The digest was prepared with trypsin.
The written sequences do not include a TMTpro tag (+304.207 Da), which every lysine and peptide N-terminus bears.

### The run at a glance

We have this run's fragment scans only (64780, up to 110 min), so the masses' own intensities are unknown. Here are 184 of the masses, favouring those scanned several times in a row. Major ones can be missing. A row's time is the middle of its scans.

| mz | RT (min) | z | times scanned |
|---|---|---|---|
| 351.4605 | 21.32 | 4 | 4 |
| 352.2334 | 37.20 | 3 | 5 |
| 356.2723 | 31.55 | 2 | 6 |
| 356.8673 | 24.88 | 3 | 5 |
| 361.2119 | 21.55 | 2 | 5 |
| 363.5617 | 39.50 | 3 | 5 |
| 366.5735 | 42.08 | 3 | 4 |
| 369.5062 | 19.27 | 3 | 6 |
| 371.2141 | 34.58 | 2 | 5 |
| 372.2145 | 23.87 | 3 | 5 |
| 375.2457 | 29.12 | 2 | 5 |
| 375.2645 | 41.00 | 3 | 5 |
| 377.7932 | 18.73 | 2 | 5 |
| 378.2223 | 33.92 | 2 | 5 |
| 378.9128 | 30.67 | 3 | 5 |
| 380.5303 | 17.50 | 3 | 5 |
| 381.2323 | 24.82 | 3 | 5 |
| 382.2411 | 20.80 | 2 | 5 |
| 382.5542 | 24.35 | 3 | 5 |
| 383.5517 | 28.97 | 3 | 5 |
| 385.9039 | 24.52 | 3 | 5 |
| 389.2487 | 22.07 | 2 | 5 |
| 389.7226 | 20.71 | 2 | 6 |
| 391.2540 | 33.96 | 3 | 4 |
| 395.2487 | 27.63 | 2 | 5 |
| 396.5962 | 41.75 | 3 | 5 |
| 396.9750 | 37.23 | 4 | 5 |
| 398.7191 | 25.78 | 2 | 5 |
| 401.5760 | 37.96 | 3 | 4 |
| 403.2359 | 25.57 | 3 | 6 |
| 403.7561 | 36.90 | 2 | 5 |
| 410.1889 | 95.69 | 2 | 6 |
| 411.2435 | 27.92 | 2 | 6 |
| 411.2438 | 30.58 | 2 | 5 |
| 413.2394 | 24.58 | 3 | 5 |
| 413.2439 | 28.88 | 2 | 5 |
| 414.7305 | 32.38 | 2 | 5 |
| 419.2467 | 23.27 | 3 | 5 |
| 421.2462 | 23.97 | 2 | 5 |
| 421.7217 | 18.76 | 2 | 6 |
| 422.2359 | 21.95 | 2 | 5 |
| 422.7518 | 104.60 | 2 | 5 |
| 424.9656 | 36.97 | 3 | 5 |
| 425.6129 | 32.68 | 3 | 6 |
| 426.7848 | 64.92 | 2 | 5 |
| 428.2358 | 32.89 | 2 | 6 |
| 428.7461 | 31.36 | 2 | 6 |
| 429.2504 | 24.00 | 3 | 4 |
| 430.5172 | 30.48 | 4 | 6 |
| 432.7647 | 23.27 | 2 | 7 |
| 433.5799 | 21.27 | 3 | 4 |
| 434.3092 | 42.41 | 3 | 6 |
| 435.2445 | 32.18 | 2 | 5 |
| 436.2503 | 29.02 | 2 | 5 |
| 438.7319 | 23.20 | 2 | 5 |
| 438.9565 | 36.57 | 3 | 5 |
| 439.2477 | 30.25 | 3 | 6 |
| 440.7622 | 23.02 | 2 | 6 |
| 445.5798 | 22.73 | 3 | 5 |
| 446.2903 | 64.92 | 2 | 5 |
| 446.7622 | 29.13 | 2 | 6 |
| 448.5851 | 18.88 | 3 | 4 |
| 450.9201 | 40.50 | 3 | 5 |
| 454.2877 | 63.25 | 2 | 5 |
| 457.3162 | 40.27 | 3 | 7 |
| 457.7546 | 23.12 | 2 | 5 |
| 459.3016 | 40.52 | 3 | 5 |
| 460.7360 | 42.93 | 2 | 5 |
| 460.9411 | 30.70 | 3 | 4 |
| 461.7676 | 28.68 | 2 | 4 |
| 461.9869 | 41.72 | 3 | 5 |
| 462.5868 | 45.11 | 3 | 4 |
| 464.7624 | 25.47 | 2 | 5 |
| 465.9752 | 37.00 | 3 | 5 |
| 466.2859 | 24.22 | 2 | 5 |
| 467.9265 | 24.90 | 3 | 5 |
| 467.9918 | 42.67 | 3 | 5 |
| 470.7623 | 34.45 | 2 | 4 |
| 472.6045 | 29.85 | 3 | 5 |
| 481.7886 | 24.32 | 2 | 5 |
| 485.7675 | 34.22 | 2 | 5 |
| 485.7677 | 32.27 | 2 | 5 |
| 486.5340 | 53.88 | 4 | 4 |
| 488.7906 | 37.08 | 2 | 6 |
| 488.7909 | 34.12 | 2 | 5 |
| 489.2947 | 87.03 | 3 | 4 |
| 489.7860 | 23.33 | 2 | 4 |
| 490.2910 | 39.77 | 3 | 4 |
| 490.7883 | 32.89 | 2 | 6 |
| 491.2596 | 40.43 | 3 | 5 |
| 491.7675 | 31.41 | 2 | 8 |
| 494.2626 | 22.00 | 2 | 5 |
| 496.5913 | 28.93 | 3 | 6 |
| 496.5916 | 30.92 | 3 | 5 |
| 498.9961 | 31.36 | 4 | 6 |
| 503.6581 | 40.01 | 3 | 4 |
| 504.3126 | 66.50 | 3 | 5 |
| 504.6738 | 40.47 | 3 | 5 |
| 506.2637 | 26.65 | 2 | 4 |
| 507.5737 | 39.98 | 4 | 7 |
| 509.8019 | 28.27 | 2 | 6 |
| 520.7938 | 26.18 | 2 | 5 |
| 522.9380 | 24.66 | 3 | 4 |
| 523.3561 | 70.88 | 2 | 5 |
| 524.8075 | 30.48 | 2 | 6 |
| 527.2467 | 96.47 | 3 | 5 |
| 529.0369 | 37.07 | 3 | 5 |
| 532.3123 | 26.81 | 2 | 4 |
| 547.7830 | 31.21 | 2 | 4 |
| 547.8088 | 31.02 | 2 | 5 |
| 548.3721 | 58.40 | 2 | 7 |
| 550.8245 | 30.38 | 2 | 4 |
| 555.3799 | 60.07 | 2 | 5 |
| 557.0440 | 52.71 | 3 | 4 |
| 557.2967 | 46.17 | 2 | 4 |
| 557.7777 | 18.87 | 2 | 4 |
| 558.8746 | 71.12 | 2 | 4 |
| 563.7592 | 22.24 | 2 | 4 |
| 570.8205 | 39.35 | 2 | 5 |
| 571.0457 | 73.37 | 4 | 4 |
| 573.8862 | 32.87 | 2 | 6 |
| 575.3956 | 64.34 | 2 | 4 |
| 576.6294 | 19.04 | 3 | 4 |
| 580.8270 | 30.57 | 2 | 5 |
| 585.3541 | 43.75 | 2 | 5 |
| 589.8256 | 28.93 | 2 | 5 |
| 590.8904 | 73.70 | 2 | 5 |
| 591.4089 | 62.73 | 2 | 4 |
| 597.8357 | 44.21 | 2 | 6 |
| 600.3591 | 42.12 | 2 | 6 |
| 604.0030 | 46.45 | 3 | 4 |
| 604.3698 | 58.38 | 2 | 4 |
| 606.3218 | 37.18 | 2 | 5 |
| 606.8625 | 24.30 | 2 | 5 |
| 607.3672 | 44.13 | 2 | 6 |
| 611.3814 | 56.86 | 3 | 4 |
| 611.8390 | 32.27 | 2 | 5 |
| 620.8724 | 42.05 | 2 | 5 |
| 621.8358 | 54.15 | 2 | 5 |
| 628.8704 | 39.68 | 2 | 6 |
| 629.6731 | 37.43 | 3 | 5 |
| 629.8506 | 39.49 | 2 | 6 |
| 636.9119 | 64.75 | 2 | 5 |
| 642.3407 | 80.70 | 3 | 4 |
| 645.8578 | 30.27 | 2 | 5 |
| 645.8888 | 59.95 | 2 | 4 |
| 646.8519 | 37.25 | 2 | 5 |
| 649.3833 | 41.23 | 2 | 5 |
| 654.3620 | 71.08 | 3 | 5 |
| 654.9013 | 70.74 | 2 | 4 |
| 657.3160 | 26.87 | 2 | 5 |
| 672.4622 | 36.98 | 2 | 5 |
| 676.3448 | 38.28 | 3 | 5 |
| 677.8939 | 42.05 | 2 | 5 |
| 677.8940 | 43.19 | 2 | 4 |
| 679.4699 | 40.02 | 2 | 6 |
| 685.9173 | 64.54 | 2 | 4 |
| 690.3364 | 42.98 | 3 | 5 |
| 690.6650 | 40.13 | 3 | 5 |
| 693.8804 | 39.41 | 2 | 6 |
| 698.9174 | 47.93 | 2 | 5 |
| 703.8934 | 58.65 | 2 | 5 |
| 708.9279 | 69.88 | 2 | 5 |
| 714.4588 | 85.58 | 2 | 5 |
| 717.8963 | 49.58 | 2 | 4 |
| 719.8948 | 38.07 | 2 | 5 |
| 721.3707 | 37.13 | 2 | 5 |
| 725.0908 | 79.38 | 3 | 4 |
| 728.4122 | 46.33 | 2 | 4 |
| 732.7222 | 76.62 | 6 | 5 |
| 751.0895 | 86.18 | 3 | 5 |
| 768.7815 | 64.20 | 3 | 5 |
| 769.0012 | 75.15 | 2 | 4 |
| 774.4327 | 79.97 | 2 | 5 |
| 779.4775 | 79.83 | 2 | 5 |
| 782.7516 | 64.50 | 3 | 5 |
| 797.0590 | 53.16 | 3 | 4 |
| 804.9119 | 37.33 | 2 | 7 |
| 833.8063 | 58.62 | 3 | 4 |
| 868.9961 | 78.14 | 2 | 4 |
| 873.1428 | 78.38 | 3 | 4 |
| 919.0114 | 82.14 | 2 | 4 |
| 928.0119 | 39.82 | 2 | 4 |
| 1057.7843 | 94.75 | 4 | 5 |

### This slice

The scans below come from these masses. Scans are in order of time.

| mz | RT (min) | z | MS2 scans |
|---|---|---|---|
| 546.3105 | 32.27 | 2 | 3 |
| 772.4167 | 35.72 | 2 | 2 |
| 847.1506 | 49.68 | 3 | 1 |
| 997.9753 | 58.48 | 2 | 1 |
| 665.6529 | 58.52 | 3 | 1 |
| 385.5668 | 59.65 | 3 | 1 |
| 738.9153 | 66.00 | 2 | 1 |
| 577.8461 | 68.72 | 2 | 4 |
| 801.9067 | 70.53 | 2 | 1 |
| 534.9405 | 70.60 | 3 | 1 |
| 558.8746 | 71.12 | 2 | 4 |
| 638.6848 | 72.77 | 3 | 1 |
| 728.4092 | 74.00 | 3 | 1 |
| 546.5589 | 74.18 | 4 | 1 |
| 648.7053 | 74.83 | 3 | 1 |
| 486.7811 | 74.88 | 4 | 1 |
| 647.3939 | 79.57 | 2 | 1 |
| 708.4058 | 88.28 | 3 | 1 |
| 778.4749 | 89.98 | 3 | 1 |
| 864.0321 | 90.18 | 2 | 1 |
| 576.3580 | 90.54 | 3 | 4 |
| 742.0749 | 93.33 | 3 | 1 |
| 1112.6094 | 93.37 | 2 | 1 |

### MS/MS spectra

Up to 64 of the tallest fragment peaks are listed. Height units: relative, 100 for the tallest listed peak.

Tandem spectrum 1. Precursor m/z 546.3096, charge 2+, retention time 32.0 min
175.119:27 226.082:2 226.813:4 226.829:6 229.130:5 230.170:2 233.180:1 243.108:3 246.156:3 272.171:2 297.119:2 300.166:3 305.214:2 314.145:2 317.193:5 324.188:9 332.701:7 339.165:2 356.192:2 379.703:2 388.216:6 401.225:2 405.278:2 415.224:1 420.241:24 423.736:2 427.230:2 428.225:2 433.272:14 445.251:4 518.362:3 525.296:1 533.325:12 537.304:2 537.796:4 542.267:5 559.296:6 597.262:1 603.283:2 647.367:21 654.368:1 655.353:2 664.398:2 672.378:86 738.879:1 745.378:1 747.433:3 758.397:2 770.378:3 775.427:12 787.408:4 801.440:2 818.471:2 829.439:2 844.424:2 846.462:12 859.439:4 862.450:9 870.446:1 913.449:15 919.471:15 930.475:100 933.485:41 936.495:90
Peptide: DLNQAAR
Confidence: 0.99
Fragment assignments: 672.378 y6; 175.119 y1; 420.241 b1; 647.367 b3; 846.462 b5; 533.325 b2; 775.427 b4; 559.296 y5; 317.193 y3; 542.267 y5-NH3; 229.130 y2-NH3; 445.251 y4; 537.796 parent-NH3²⁺; 300.166 y3-NH3; 747.433 a4; 246.156 y2; 818.471 a5; 537.304 parent-H2O²⁺; 428.225 y4-NH3; 356.192 LNQ internal; 655.353 y6-NH3; 427.230 LNQA internal; 305.214 whole tag; 314.145 NQA internal; 758.397 b4-NH3; 829.439 b5-NH3

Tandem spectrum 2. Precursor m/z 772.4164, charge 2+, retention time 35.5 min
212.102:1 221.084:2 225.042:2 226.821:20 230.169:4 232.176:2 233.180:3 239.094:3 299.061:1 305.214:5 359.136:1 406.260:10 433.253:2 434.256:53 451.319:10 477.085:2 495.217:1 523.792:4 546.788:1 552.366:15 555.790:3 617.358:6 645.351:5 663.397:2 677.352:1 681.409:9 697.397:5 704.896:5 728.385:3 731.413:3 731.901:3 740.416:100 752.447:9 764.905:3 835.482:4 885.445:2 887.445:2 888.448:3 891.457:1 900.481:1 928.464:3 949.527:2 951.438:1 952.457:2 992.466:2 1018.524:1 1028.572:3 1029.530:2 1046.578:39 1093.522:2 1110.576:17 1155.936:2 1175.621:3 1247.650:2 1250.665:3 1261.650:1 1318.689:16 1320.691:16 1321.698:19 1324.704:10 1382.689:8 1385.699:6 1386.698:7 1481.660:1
Peptide: EPNM[+15.9949]AETK
Confidence: 0.99
Fragment assignments: 740.416 parent-CH4SO²⁺; 434.256 b1; 1046.578 y7-CH4SO; 1110.576 y7; 552.366 y2; 451.319 y1; 406.260 a1; 752.447 y4; 681.409 y3; 617.358 a3; 305.214 whole tag; 645.351 b3; 835.482 y5-CH4SO; 523.792 y7-CH4SO²⁺; 728.385 b4-CH4SO; 928.464 b6-CH4SO; 555.790 y7²⁺; 992.466 b6; 1093.522 b7; 663.397 y3-H2O; 949.527 y6-CH4SO; 359.136 PNM[+15.9949] internal; 546.788 y7-H2O²⁺

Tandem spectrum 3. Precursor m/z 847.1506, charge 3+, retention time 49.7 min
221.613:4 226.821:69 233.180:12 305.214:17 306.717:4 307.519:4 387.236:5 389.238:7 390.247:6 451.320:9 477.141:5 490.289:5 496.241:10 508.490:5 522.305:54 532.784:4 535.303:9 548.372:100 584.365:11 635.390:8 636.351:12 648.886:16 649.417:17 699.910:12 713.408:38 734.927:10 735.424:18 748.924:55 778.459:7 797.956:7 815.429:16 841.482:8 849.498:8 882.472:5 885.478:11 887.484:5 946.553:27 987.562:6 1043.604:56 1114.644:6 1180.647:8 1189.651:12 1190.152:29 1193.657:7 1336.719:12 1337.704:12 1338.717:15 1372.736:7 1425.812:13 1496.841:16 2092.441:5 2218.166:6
Peptide: TETVKEEAPPAETPK
Confidence: 0.99
Fragment assignments: 548.372 y2; 1043.604 y7; 748.924 b8²⁺; 522.305 y7²⁺; 713.408 b7²⁺; 946.553 y6; 735.424 b4; 649.417 y3; 305.214 whole tag; 1496.841 b8; 648.886 b6²⁺; 1425.812 b7; 636.351 b3; 584.365 b5²⁺; 496.241 PPAET internal; 451.320 y1; 535.303 b2; 849.498 y5; 841.482 parent-NH3³⁺; 778.459 y4; 1372.736 y10; 1114.644 y8

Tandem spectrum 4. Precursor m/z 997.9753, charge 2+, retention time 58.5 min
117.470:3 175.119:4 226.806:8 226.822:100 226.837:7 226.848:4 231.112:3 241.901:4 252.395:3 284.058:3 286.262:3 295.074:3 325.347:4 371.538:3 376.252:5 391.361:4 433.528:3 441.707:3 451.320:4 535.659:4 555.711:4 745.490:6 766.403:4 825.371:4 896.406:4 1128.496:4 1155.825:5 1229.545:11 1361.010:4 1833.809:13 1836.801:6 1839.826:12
Peptide: AQFDTTMATQYEER
Confidence: 0.90
Fragment assignments: 1229.545 y10; 376.252 b1; 1128.496 y9; 766.403 b4; 175.119 y1; 896.406 y7; 825.371 y6

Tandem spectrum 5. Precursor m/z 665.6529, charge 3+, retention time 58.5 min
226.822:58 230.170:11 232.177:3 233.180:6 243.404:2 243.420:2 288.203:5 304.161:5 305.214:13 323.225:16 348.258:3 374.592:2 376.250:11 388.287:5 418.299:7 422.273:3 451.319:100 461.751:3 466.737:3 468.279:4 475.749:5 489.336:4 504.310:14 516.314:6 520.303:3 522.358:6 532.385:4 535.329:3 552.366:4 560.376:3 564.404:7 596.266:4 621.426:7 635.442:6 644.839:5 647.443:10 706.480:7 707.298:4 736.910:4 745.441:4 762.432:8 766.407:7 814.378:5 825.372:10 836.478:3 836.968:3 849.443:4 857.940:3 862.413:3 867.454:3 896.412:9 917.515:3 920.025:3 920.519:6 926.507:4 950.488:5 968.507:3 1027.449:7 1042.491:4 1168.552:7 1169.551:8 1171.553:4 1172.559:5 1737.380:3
Same neutral mass as scan 4, in a different charge state and at about the same time. The peaks in common include that scan's b1, b4, y6 and y7.
Peptide: AQFDTTMATQYEER
Confidence: 0.99
Fragment assignments: 504.310 b2; 305.214 whole tag; 376.250 b1; 825.372 y6; 896.412 y7; 1027.449 y8; 766.407 b4; 304.161 y2; 950.488 b6-H2O; 596.266 y4; 707.298 y5-NH3; 849.443 b5-H2O; 867.454 b5; 968.507 b6; 348.258 a1

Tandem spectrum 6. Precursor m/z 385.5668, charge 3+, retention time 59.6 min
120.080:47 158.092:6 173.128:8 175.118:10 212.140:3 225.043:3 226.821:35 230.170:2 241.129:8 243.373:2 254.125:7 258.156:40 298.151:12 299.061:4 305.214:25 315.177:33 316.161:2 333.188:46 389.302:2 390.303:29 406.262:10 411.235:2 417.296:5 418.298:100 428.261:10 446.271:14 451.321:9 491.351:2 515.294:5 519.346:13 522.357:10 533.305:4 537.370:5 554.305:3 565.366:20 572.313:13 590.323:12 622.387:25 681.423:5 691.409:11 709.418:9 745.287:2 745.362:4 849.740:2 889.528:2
Peptide: LFGSIGTR
Confidence: 0.99
Fragment assignments: 418.298 b1; 120.080 immonium F; 333.188 y3; 258.156 y2-H2O; 315.177 y3-H2O; 390.303 a1; 305.214 whole tag; 622.387 b3; 565.366 b2; 446.271 y4; 572.313 y6-H2O; 590.323 y6; 691.409 b4-H2O; 175.118 y1; 428.261 y4-H2O; 709.418 b4; 158.092 y1-NH3; 537.370 a2; 681.423 a4; 515.294 y5-H2O; 533.305 y5; 316.161 y3-NH3

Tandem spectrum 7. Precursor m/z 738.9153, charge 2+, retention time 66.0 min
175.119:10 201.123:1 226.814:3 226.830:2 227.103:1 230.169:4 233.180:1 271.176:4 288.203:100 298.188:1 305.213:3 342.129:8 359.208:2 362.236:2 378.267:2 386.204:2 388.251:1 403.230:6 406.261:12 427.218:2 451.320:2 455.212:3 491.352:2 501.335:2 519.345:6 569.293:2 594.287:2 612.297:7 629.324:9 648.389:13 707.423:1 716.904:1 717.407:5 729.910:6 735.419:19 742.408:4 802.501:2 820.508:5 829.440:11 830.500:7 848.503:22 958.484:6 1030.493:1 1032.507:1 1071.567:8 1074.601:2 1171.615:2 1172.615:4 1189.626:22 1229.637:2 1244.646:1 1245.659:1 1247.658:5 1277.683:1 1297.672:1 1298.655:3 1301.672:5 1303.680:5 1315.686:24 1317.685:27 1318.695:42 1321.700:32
Peptide: TIESLPEDLR
Confidence: 0.99
Fragment assignments: 288.203 y2; 1189.626 b8; 848.503 b5; 735.419 b4; 648.389 b3; 406.261 b1; 829.440 y7; 175.119 y1; 629.324 y5; 342.129 PED internal; 1071.567 y9; 830.500 b5-H2O; 612.297 y5-NH3; 403.230 y3; 519.345 b2; 729.910 parent-H2O²⁺; 958.484 y8; 820.508 a5; 717.407 b4-H2O; 271.176 y2-NH3; 742.408 y6; 305.213 whole tag; 455.212 LPED internal; 378.267 a1; 1074.601 b7; 501.335 b2-H2O; 427.218 ESLP internal; 491.352 a2; 386.204 y3-NH3; 1171.615 b8-H2O; 201.123 SL internal; 227.103 PE internal; 707.423 a4

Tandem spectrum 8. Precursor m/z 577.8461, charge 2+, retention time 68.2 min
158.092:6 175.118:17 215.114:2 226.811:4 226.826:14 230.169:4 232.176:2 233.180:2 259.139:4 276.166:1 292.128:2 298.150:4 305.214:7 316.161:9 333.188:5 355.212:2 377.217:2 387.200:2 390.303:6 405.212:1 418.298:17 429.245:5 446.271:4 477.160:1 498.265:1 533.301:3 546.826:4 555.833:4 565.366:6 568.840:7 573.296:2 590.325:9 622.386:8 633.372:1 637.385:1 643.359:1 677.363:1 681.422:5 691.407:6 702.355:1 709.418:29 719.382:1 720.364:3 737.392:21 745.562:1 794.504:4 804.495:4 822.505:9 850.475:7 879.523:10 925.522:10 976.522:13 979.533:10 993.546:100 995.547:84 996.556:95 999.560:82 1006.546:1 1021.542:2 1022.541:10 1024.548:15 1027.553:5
Same neutral mass as scan 6, in a different charge state, but 9 min later. Shared peaks include scan 6's b2, b3, b4, y1, y3, y4, y5 and y6.
Peptide: LFGSIGTR
Confidence: 0.99
Fragment assignments: 709.418 b4; 737.392 y7; 418.298 b1; 175.118 y1; 879.523 b6; 316.161 y3-NH3; 590.325 y6; 822.505 b5; 622.386 b3; 568.840 parent-H2O²⁺; 305.214 whole tag; 390.303 a1; 565.366 b2; 691.407 b4-H2O; 158.092 y1-NH3; 333.188 y3; 681.422 a4; 429.245 y4-NH3; 446.271 y4; 259.139 y2-NH3; 794.504 a5; 804.495 b5-H2O; 533.301 y5; 720.364 y7-NH3; 573.296 y6-NH3; 292.128 FGS internal; 276.166 y2; 719.382 y7-H2O; 405.212 FGSI internal

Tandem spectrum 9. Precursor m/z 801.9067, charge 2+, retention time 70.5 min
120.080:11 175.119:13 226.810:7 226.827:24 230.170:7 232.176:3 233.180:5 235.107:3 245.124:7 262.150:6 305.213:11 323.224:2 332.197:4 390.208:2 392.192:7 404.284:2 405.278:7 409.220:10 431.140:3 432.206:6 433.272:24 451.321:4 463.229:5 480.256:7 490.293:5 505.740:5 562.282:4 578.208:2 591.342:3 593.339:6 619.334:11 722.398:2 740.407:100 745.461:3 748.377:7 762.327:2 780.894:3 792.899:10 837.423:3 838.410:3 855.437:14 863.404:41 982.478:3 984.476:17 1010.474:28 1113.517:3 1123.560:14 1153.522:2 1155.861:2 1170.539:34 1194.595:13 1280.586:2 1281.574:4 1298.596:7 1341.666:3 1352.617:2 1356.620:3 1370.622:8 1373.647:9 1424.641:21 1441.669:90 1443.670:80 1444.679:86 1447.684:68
Peptide: QGEEDFLAFSR
Confidence: 0.99
Fragment assignments: 740.407 y6; 863.404 b5; 1170.539 y10; 1010.474 b6; 433.272 b1; 984.476 y8; 855.437 y7; 1123.560 b7; 1194.595 b8; 175.119 y1; 120.080 immonium F; 305.213 whole tag; 619.334 b3; 792.899 parent-H2O²⁺; 409.220 y3; 748.377 b4; 245.124 y2-NH3; 392.192 y3-NH3; 405.278 a1; 480.256 y4; 593.339 y5; 262.150 y2; 490.293 b2; 463.229 y4-NH3; 332.197 FLA internal; 837.423 y7-H2O; 838.410 y7-NH3; 1341.666 b9; 982.478 a6; 235.107 FS internal; 591.342 a3; 1113.517 y9; 431.140 GEED internal; 1153.522 y10-NH3; 722.398 y6-H2O

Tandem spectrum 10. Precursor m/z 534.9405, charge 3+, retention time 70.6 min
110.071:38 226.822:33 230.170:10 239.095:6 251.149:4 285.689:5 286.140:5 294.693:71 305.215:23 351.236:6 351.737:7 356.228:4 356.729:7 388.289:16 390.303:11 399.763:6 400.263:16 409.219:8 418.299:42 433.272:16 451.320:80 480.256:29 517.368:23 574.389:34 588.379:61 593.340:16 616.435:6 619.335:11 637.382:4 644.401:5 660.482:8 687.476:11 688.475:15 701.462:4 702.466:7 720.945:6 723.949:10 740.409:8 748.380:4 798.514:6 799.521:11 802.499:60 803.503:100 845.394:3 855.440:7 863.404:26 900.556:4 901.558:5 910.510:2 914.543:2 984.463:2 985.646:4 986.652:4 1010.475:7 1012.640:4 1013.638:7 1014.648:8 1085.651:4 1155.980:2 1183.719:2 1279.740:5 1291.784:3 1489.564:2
Same neutral mass as scan 9, in a different charge state and at about the same time. The peaks in common include that scan's b4, b5, b6, y3, y4, y5, y6 and y7.
Peptide: QGEEDFLAFSR
Confidence: 0.90
Fragment assignments: 480.256 y4; 863.404 b5; 305.215 whole tag; 433.272 b1; 593.340 y5; 619.335 b3; 409.219 y3; 740.409 y6; 855.440 y7; 1010.475 b6; 748.380 b4; 845.394 b5-H2O

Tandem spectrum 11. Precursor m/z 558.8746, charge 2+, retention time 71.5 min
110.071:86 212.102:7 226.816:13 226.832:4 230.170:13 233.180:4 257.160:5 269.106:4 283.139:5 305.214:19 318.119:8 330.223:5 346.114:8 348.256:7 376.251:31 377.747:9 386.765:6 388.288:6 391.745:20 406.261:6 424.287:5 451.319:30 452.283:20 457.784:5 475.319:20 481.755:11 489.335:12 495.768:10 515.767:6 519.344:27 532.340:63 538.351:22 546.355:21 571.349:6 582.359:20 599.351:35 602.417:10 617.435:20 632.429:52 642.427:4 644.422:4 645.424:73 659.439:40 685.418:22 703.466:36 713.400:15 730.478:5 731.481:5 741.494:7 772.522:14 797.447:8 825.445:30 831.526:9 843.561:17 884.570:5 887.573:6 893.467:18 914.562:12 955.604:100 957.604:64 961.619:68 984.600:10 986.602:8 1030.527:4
Peptide: AVALLAVR
Confidence: 0.90
Fragment assignments: 659.439 b4; 376.251 b1; 546.355 b3; 475.319 b2; 305.214 whole tag; 843.561 b6; 772.522 b5; 741.494 y7; 348.256 a1; 257.160 y2-NH3; 642.427 y6

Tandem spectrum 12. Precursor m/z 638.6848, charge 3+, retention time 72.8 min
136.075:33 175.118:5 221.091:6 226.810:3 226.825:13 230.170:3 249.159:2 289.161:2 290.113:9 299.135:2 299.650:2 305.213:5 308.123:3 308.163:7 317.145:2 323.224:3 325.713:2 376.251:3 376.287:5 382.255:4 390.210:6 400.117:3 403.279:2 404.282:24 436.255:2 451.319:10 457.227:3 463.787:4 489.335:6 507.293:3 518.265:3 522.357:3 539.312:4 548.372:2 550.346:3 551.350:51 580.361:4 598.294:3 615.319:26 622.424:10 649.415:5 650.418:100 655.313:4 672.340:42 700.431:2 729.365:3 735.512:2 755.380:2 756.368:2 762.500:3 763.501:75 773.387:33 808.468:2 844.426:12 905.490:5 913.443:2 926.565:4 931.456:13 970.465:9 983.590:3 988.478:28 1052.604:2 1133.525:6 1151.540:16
Peptide: VFVIYGSATGPQTNR
Confidence: 0.99
Fragment assignments: 650.418 b3; 763.501 b4; 551.350 b2; 672.340 y6; 136.075 immonium Y; 773.387 y7; 988.478 y10; 615.319 y5; 404.282 b1; 1151.540 y11; 931.456 y9; 844.426 y8; 622.424 a3; 970.465 y10-H2O; 290.113 YGS-H2O internal; 308.163 y5²⁺; 1133.525 y11-H2O; 221.091 YG internal; 390.210 y3; 376.287 a1; 305.213 whole tag; 175.118 y1; 655.313 y6-NH3; 926.565 b5; 518.265 y4; 598.294 y5-NH3; 457.227 y9-H2O²⁺; 308.123 YGS internal; 983.590 b6; 756.368 y7-NH3; 755.380 y7-H2O; 913.443 y9-H2O; 317.145 GSAT internal; 1052.604 b7-H2O; 289.161 y2; 299.650 y5-NH3²⁺

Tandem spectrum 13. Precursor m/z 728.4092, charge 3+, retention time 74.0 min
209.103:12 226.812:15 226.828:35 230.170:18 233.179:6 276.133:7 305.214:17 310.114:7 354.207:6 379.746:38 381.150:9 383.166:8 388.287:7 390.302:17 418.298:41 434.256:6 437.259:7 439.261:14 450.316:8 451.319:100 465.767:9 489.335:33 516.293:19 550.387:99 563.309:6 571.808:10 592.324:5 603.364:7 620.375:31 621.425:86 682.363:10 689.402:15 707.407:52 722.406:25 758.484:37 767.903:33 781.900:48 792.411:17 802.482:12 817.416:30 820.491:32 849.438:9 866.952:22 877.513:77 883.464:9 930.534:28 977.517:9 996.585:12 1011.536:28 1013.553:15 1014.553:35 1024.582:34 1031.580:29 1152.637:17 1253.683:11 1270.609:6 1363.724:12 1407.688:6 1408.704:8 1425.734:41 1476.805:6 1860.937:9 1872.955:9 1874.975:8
Peptide: LAMSLGFQTGDHAVK
Confidence: 0.99
Fragment assignments: 451.319 y1; 550.387 y2; 621.425 y3; 877.513 b6; 707.407 b4; 781.900 b12²⁺; 1425.734 b11; 418.298 b1; 379.746 y4²⁺; 758.484 y4; 1014.553 y7-NH3; 1024.582 b7; 489.335 b2; 820.491 b5; 620.375 b3; 817.416 b13²⁺; 1031.580 y7; 930.534 y6; 722.406 parent-H2O³⁺; 866.952 b14²⁺; 516.293 y7²⁺; 305.214 whole tag; 1152.637 b8; 390.302 a1; 689.402 b4-H2O; 209.103 HA internal; 802.482 b5-H2O; 1363.724 y10; 996.585 a7; 1253.683 b9; 682.363 y10²⁺; 571.808 y8-NH3²⁺; 381.150 GDHA internal; 883.464 y14²⁺; 465.767 y6²⁺; 1408.704 b11-NH3; 310.114 GDH internal; 437.259 y5²⁺; 276.133 FQ internal; 1476.805 y11

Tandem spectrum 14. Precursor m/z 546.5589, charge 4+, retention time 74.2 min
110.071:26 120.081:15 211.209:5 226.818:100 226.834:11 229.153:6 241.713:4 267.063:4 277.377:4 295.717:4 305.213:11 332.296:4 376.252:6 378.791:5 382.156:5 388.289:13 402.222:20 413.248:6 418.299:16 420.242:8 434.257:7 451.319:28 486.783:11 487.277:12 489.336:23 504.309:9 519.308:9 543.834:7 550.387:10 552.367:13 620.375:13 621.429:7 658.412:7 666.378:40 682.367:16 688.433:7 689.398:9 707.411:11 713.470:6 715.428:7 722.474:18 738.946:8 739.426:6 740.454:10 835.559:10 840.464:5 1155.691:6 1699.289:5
Same neutral mass as scan 13, in a different charge state and at about the same time. Shared peaks include scan 13's b1, b2, b3, b4, y1, y2, y3 and y10²⁺.
Peptide: LAMSLGFQTGDHAVK
Confidence: 0.99
Fragment assignments: 451.319 y1; 110.071 immonium H; 489.336 b2; 418.299 b1; 682.367 y10²⁺; 120.081 immonium F; 620.375 b3; 707.411 b4; 305.213 whole tag; 550.387 y2; 689.398 b4-H2O; 621.429 y3

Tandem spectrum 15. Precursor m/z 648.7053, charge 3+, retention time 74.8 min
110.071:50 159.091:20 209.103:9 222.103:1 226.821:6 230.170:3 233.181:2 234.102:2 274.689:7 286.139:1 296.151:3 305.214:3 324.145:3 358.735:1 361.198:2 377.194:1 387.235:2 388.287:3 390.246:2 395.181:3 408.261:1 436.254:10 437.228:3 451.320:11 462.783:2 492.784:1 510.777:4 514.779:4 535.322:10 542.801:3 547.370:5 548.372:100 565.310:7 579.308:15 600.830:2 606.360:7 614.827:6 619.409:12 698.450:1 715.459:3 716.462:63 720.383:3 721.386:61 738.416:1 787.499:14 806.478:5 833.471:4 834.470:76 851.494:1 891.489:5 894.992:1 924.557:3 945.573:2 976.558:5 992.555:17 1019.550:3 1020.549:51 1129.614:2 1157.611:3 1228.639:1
Peptide: MVADLWHAPAPK
Confidence: 0.99
Fragment assignments: 548.372 y2; 834.470 b5; 716.462 y4; 721.386 b4; 1020.549 b6; 110.071 immonium H; 159.091 immonium W; 992.555 a6; 579.308 b7²⁺; 787.499 y5; 619.409 y3; 451.320 y1; 436.254 b1; 535.322 b2; 209.103 HA internal; 606.360 b3; 274.689 y2²⁺; 614.827 b8²⁺; 806.478 a5; 305.214 whole tag; 324.145 WH internal; 924.557 y6; 296.151 WH-CO internal; 437.228 LWH internal; 1157.611 b7; 395.181 WHA internal; 462.783 y6²⁺; 1129.614 a7; 698.450 y4-H2O; 1228.639 b8; 358.735 y4²⁺; 377.194 HAPA internal; 408.261 a1; 286.139 VAD internal

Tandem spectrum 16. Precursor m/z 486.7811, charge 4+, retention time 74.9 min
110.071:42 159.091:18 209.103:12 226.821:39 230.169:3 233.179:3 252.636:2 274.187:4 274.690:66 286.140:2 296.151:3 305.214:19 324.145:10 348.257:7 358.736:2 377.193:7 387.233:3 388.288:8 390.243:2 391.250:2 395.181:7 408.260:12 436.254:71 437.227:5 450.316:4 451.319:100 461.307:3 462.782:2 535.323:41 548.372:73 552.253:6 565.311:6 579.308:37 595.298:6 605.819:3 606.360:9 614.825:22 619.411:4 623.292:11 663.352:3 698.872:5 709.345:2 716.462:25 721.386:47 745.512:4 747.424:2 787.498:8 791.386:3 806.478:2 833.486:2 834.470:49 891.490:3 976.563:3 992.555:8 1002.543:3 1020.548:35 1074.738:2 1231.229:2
The same neutral mass as scan 15, in a different charge state and at about the same time. The peaks in common include scan 15's y1, y2, y2²⁺, y3, y4, y4²⁺, y5 and y6²⁺.
Peptide: MVADLWHAPAPK
Confidence: 0.99
Fragment assignments: 451.319 y1; 548.372 y2; 436.254 b1; 274.690 y2²⁺; 834.470 b5; 721.386 b4; 110.071 immonium H; 535.323 b2; 579.308 b7²⁺; 1020.548 b6; 716.462 y4; 614.825 b8²⁺; 305.214 whole tag; 159.091 immonium W; 209.103 HA internal; 408.260 a1; 324.145 WH internal; 606.360 b3; 787.498 y5; 992.555 a6; 395.181 WHA internal; 377.193 HAPA internal; 552.253 DLWH internal; 698.872 b10²⁺; 437.227 LWH internal; 619.411 y3; 663.352 b9²⁺; 605.819 b8-H2O²⁺; 296.151 WH-CO internal; 1002.543 b6-H2O; 806.478 a5; 358.736 y4²⁺; 462.782 y6²⁺; 286.140 VAD internal

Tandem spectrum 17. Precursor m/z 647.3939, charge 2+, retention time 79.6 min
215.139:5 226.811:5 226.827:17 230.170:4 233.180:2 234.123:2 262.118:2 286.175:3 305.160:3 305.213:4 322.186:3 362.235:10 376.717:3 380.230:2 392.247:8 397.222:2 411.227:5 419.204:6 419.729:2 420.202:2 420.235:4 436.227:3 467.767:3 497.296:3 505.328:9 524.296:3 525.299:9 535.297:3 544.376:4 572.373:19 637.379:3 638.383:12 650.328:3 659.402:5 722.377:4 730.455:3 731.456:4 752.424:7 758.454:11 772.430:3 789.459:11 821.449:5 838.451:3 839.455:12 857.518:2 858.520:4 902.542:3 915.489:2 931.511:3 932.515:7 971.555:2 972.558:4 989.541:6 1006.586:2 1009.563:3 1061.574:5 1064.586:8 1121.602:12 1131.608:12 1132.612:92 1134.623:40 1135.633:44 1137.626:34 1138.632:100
Peptide: SIPGISFIR
Confidence: 0.90
Fragment assignments: 638.383 parent-H2O²⁺; 789.459 y7; 505.328 b2; 392.247 b1; 659.402 b4; 305.213 whole tag; 772.430 y7-NH3; 902.542 y8; 1006.586 b7
Probable co-eluting peptide: GPLWVNFR, 2+, precursor 646.88. Ions: 322.186 y2; 436.227 y3; 535.297 y4; 572.373 b3; 758.454 b4; 857.518 b5; 931.511 y7; 971.555 b6

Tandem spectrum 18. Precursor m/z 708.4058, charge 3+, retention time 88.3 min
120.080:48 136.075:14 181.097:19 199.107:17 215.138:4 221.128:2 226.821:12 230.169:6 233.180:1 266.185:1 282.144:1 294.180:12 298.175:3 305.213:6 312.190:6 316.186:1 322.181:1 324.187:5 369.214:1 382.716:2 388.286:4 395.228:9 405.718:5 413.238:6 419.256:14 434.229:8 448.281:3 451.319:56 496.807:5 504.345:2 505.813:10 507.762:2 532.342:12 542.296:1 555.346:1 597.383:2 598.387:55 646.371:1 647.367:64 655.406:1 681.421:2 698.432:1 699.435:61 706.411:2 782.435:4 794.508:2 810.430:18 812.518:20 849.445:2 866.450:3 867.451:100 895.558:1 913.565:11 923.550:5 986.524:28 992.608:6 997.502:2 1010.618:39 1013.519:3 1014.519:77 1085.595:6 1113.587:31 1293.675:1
Peptide: NLDYGFVPTLTFK
Confidence: 0.99
Fragment assignments: 867.451 b5; 1014.519 b6; 647.367 b3; 699.435 y3; 451.319 y1; 598.387 y2; 120.080 immonium F; 1010.618 y6; 1113.587 b7; 986.524 a6; 812.518 y4; 181.097 PT-H2O internal; 810.430 b4; 199.107 PT internal; 136.075 immonium Y; 419.256 b1; 532.342 b2; 294.180 PTL-H2O internal; 913.565 y5; 505.813 y6²⁺; 305.213 whole tag; 992.608 y6-H2O; 1085.595 a7; 413.238 PTLT internal; 312.190 PTL internal; 496.807 y6-H2O²⁺; 782.435 a4; 215.138 TL internal; 448.281 y5-H2O²⁺; 298.175 VPT internal; 504.345 a2; 849.445 b5-H2O; 681.421 y3-H2O; 794.508 y4-H2O; 997.502 b6-NH3; 895.558 y5-H2O; 555.346 y7²⁺; 316.186 TLT internal; 1293.675 b9-H2O

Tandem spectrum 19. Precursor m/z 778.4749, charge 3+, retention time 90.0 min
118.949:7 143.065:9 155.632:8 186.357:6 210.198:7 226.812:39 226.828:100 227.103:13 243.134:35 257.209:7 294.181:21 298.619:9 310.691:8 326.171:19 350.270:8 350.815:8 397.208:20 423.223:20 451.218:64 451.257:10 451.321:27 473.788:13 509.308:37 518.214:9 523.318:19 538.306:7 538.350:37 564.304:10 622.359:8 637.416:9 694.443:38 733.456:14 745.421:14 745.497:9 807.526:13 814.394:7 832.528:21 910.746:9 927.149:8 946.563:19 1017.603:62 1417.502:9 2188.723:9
Peptide: FAPIVNAPEVAILGVSK
Confidence: 0.99
Fragment assignments: 1017.603 b7; 694.443 y4; 538.350 y2; 451.321 y1; 832.528 b5; 397.208 APEV internal; 946.563 b6; 326.171 PEV internal; 523.318 b2; 733.456 b4; 807.526 y5; 637.416 y3

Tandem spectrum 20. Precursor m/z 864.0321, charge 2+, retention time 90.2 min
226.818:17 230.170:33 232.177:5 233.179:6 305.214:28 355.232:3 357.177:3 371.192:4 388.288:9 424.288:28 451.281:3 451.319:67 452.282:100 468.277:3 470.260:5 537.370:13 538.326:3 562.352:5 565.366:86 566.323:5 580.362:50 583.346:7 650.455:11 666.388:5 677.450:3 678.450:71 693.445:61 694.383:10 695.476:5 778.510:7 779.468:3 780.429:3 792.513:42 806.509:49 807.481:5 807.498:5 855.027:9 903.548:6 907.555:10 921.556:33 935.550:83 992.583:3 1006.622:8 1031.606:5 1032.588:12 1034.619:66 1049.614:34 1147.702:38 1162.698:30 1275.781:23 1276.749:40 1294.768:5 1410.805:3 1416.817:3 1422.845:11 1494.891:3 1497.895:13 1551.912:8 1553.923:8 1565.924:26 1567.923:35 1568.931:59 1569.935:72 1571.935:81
Peptide: FLLQEVLEK
Confidence: 0.99
Fragment assignments: 452.282 b1; 565.366 b2; 935.550 b5; 678.450 b3; 451.319 y1; 1034.619 b6; 693.445 y3; 580.362 y2; 806.509 b4; 792.513 y4; 1276.749 b8; 1147.702 b7; 1049.614 y6; 921.556 y5; 1162.698 y7; 305.214 whole tag; 424.288 a1; 1275.781 y8; 537.370 a2; 1032.588 y6-NH3; 650.455 a3; 907.555 a5; 855.027 parent-H2O²⁺; 1006.622 a6; 778.510 a4; 903.548 y5-H2O; 1031.606 y6-H2O; 562.352 y2-H2O; 470.260 LQEV internal; 371.192 LQE internal; 357.177 QEV internal; 355.232 LLQ internal

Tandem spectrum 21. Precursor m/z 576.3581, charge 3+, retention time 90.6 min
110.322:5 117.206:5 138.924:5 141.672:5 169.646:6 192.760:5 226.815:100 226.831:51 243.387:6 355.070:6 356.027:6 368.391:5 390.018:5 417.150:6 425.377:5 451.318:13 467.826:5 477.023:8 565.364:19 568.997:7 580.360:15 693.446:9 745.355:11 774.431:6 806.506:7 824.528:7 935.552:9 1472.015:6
Same neutral mass as scan 20, in a different charge state and at about the same time. Recurring here: scan 20's b2, b4, b5, y1, y2 and y3.
Peptide: FLLQEVLEK
Confidence: 0.99
Fragment assignments: 565.364 b2; 580.360 y2; 451.318 y1; 693.446 y3; 935.552 b5; 806.506 b4

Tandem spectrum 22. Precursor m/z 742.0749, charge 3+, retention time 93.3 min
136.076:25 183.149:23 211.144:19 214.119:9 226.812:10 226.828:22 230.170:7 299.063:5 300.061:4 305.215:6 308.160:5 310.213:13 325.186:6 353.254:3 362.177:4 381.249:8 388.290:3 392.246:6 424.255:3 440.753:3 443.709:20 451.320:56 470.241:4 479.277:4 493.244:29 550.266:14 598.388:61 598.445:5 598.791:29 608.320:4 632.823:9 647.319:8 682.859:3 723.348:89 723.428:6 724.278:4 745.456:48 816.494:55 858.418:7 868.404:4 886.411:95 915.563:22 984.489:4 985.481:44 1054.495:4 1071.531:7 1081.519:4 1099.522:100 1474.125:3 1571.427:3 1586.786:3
Peptide: SSEDYVNPLVAFFK
Confidence: 0.99
Fragment assignments: 1099.522 b7; 886.411 b5; 723.348 b4; 598.388 y2; 451.320 y1; 816.494 y4; 745.456 y3; 985.481 b6; 136.076 immonium Y; 183.149 PL-CO internal; 915.563 y5; 211.144 PL internal; 310.213 PLV internal; 214.119 VN internal; 381.249 PLVA internal; 1071.531 a7; 858.418 a5; 325.186 NPL internal; 392.246 b1; 305.215 whole tag; 479.277 b2; 608.320 b3; 1081.519 b7-H2O; 868.404 b5-H2O; 424.255 VNPL internal

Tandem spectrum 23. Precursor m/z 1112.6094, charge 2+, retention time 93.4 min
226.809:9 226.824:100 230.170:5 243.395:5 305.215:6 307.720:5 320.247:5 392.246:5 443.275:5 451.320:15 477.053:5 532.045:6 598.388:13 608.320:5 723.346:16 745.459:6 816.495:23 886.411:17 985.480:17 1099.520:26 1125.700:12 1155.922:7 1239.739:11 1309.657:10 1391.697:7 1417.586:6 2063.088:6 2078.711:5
Same neutral mass as scan 22, in a different charge state and at about the same time. Shared peaks include scan 22's b4, b5, b6, b7, y1, y2, y3 and y4.
Peptide: SSEDYVNPLVAFFK
Confidence: 0.99
Fragment assignments: 1099.520 b7; 816.495 y4; 886.411 b5; 985.480 b6; 723.346 b4; 451.320 y1; 598.388 y2; 1125.700 y7; 1239.739 y8; 1309.657 b9; 1391.697 b10-NH3; 745.459 y3; 305.215 whole tag; 608.320 b3; 392.246 b1

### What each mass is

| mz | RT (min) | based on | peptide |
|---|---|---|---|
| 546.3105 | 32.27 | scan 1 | DLNQAAR |
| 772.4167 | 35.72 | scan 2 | EPNM[+15.9949]AETK |
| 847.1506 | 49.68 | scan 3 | TETVKEEAPPAETPK |
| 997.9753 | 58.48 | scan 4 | AQFDTTMATQYEER |
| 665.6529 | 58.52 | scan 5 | AQFDTTMATQYEER |
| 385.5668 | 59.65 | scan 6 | LFGSIGTR |
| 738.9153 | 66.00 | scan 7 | TIESLPEDLR |
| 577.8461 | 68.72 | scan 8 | LFGSIGTR |
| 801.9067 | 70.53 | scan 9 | QGEEDFLAFSR |
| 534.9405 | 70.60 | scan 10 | QGEEDFLAFSR |
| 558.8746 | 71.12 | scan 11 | AVALLAVR |
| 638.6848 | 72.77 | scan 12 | VFVIYGSATGPQTNR |
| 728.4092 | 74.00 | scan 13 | LAMSLGFQTGDHAVK |
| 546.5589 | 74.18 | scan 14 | LAMSLGFQTGDHAVK |
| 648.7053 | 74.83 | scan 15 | MVADLWHAPAPK |
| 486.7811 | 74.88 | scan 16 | MVADLWHAPAPK |
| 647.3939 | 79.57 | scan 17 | SIPGISFIR |
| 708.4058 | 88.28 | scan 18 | NLDYGFVPTLTFK |
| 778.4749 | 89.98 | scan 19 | FAPIVNAPEVAILGVSK |
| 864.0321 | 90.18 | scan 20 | FLLQEVLEK |
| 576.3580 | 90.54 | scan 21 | FLLQEVLEK |
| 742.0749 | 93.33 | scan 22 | SSEDYVNPLVAFFK |
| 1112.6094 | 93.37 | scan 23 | SSEDYVNPLVAFFK |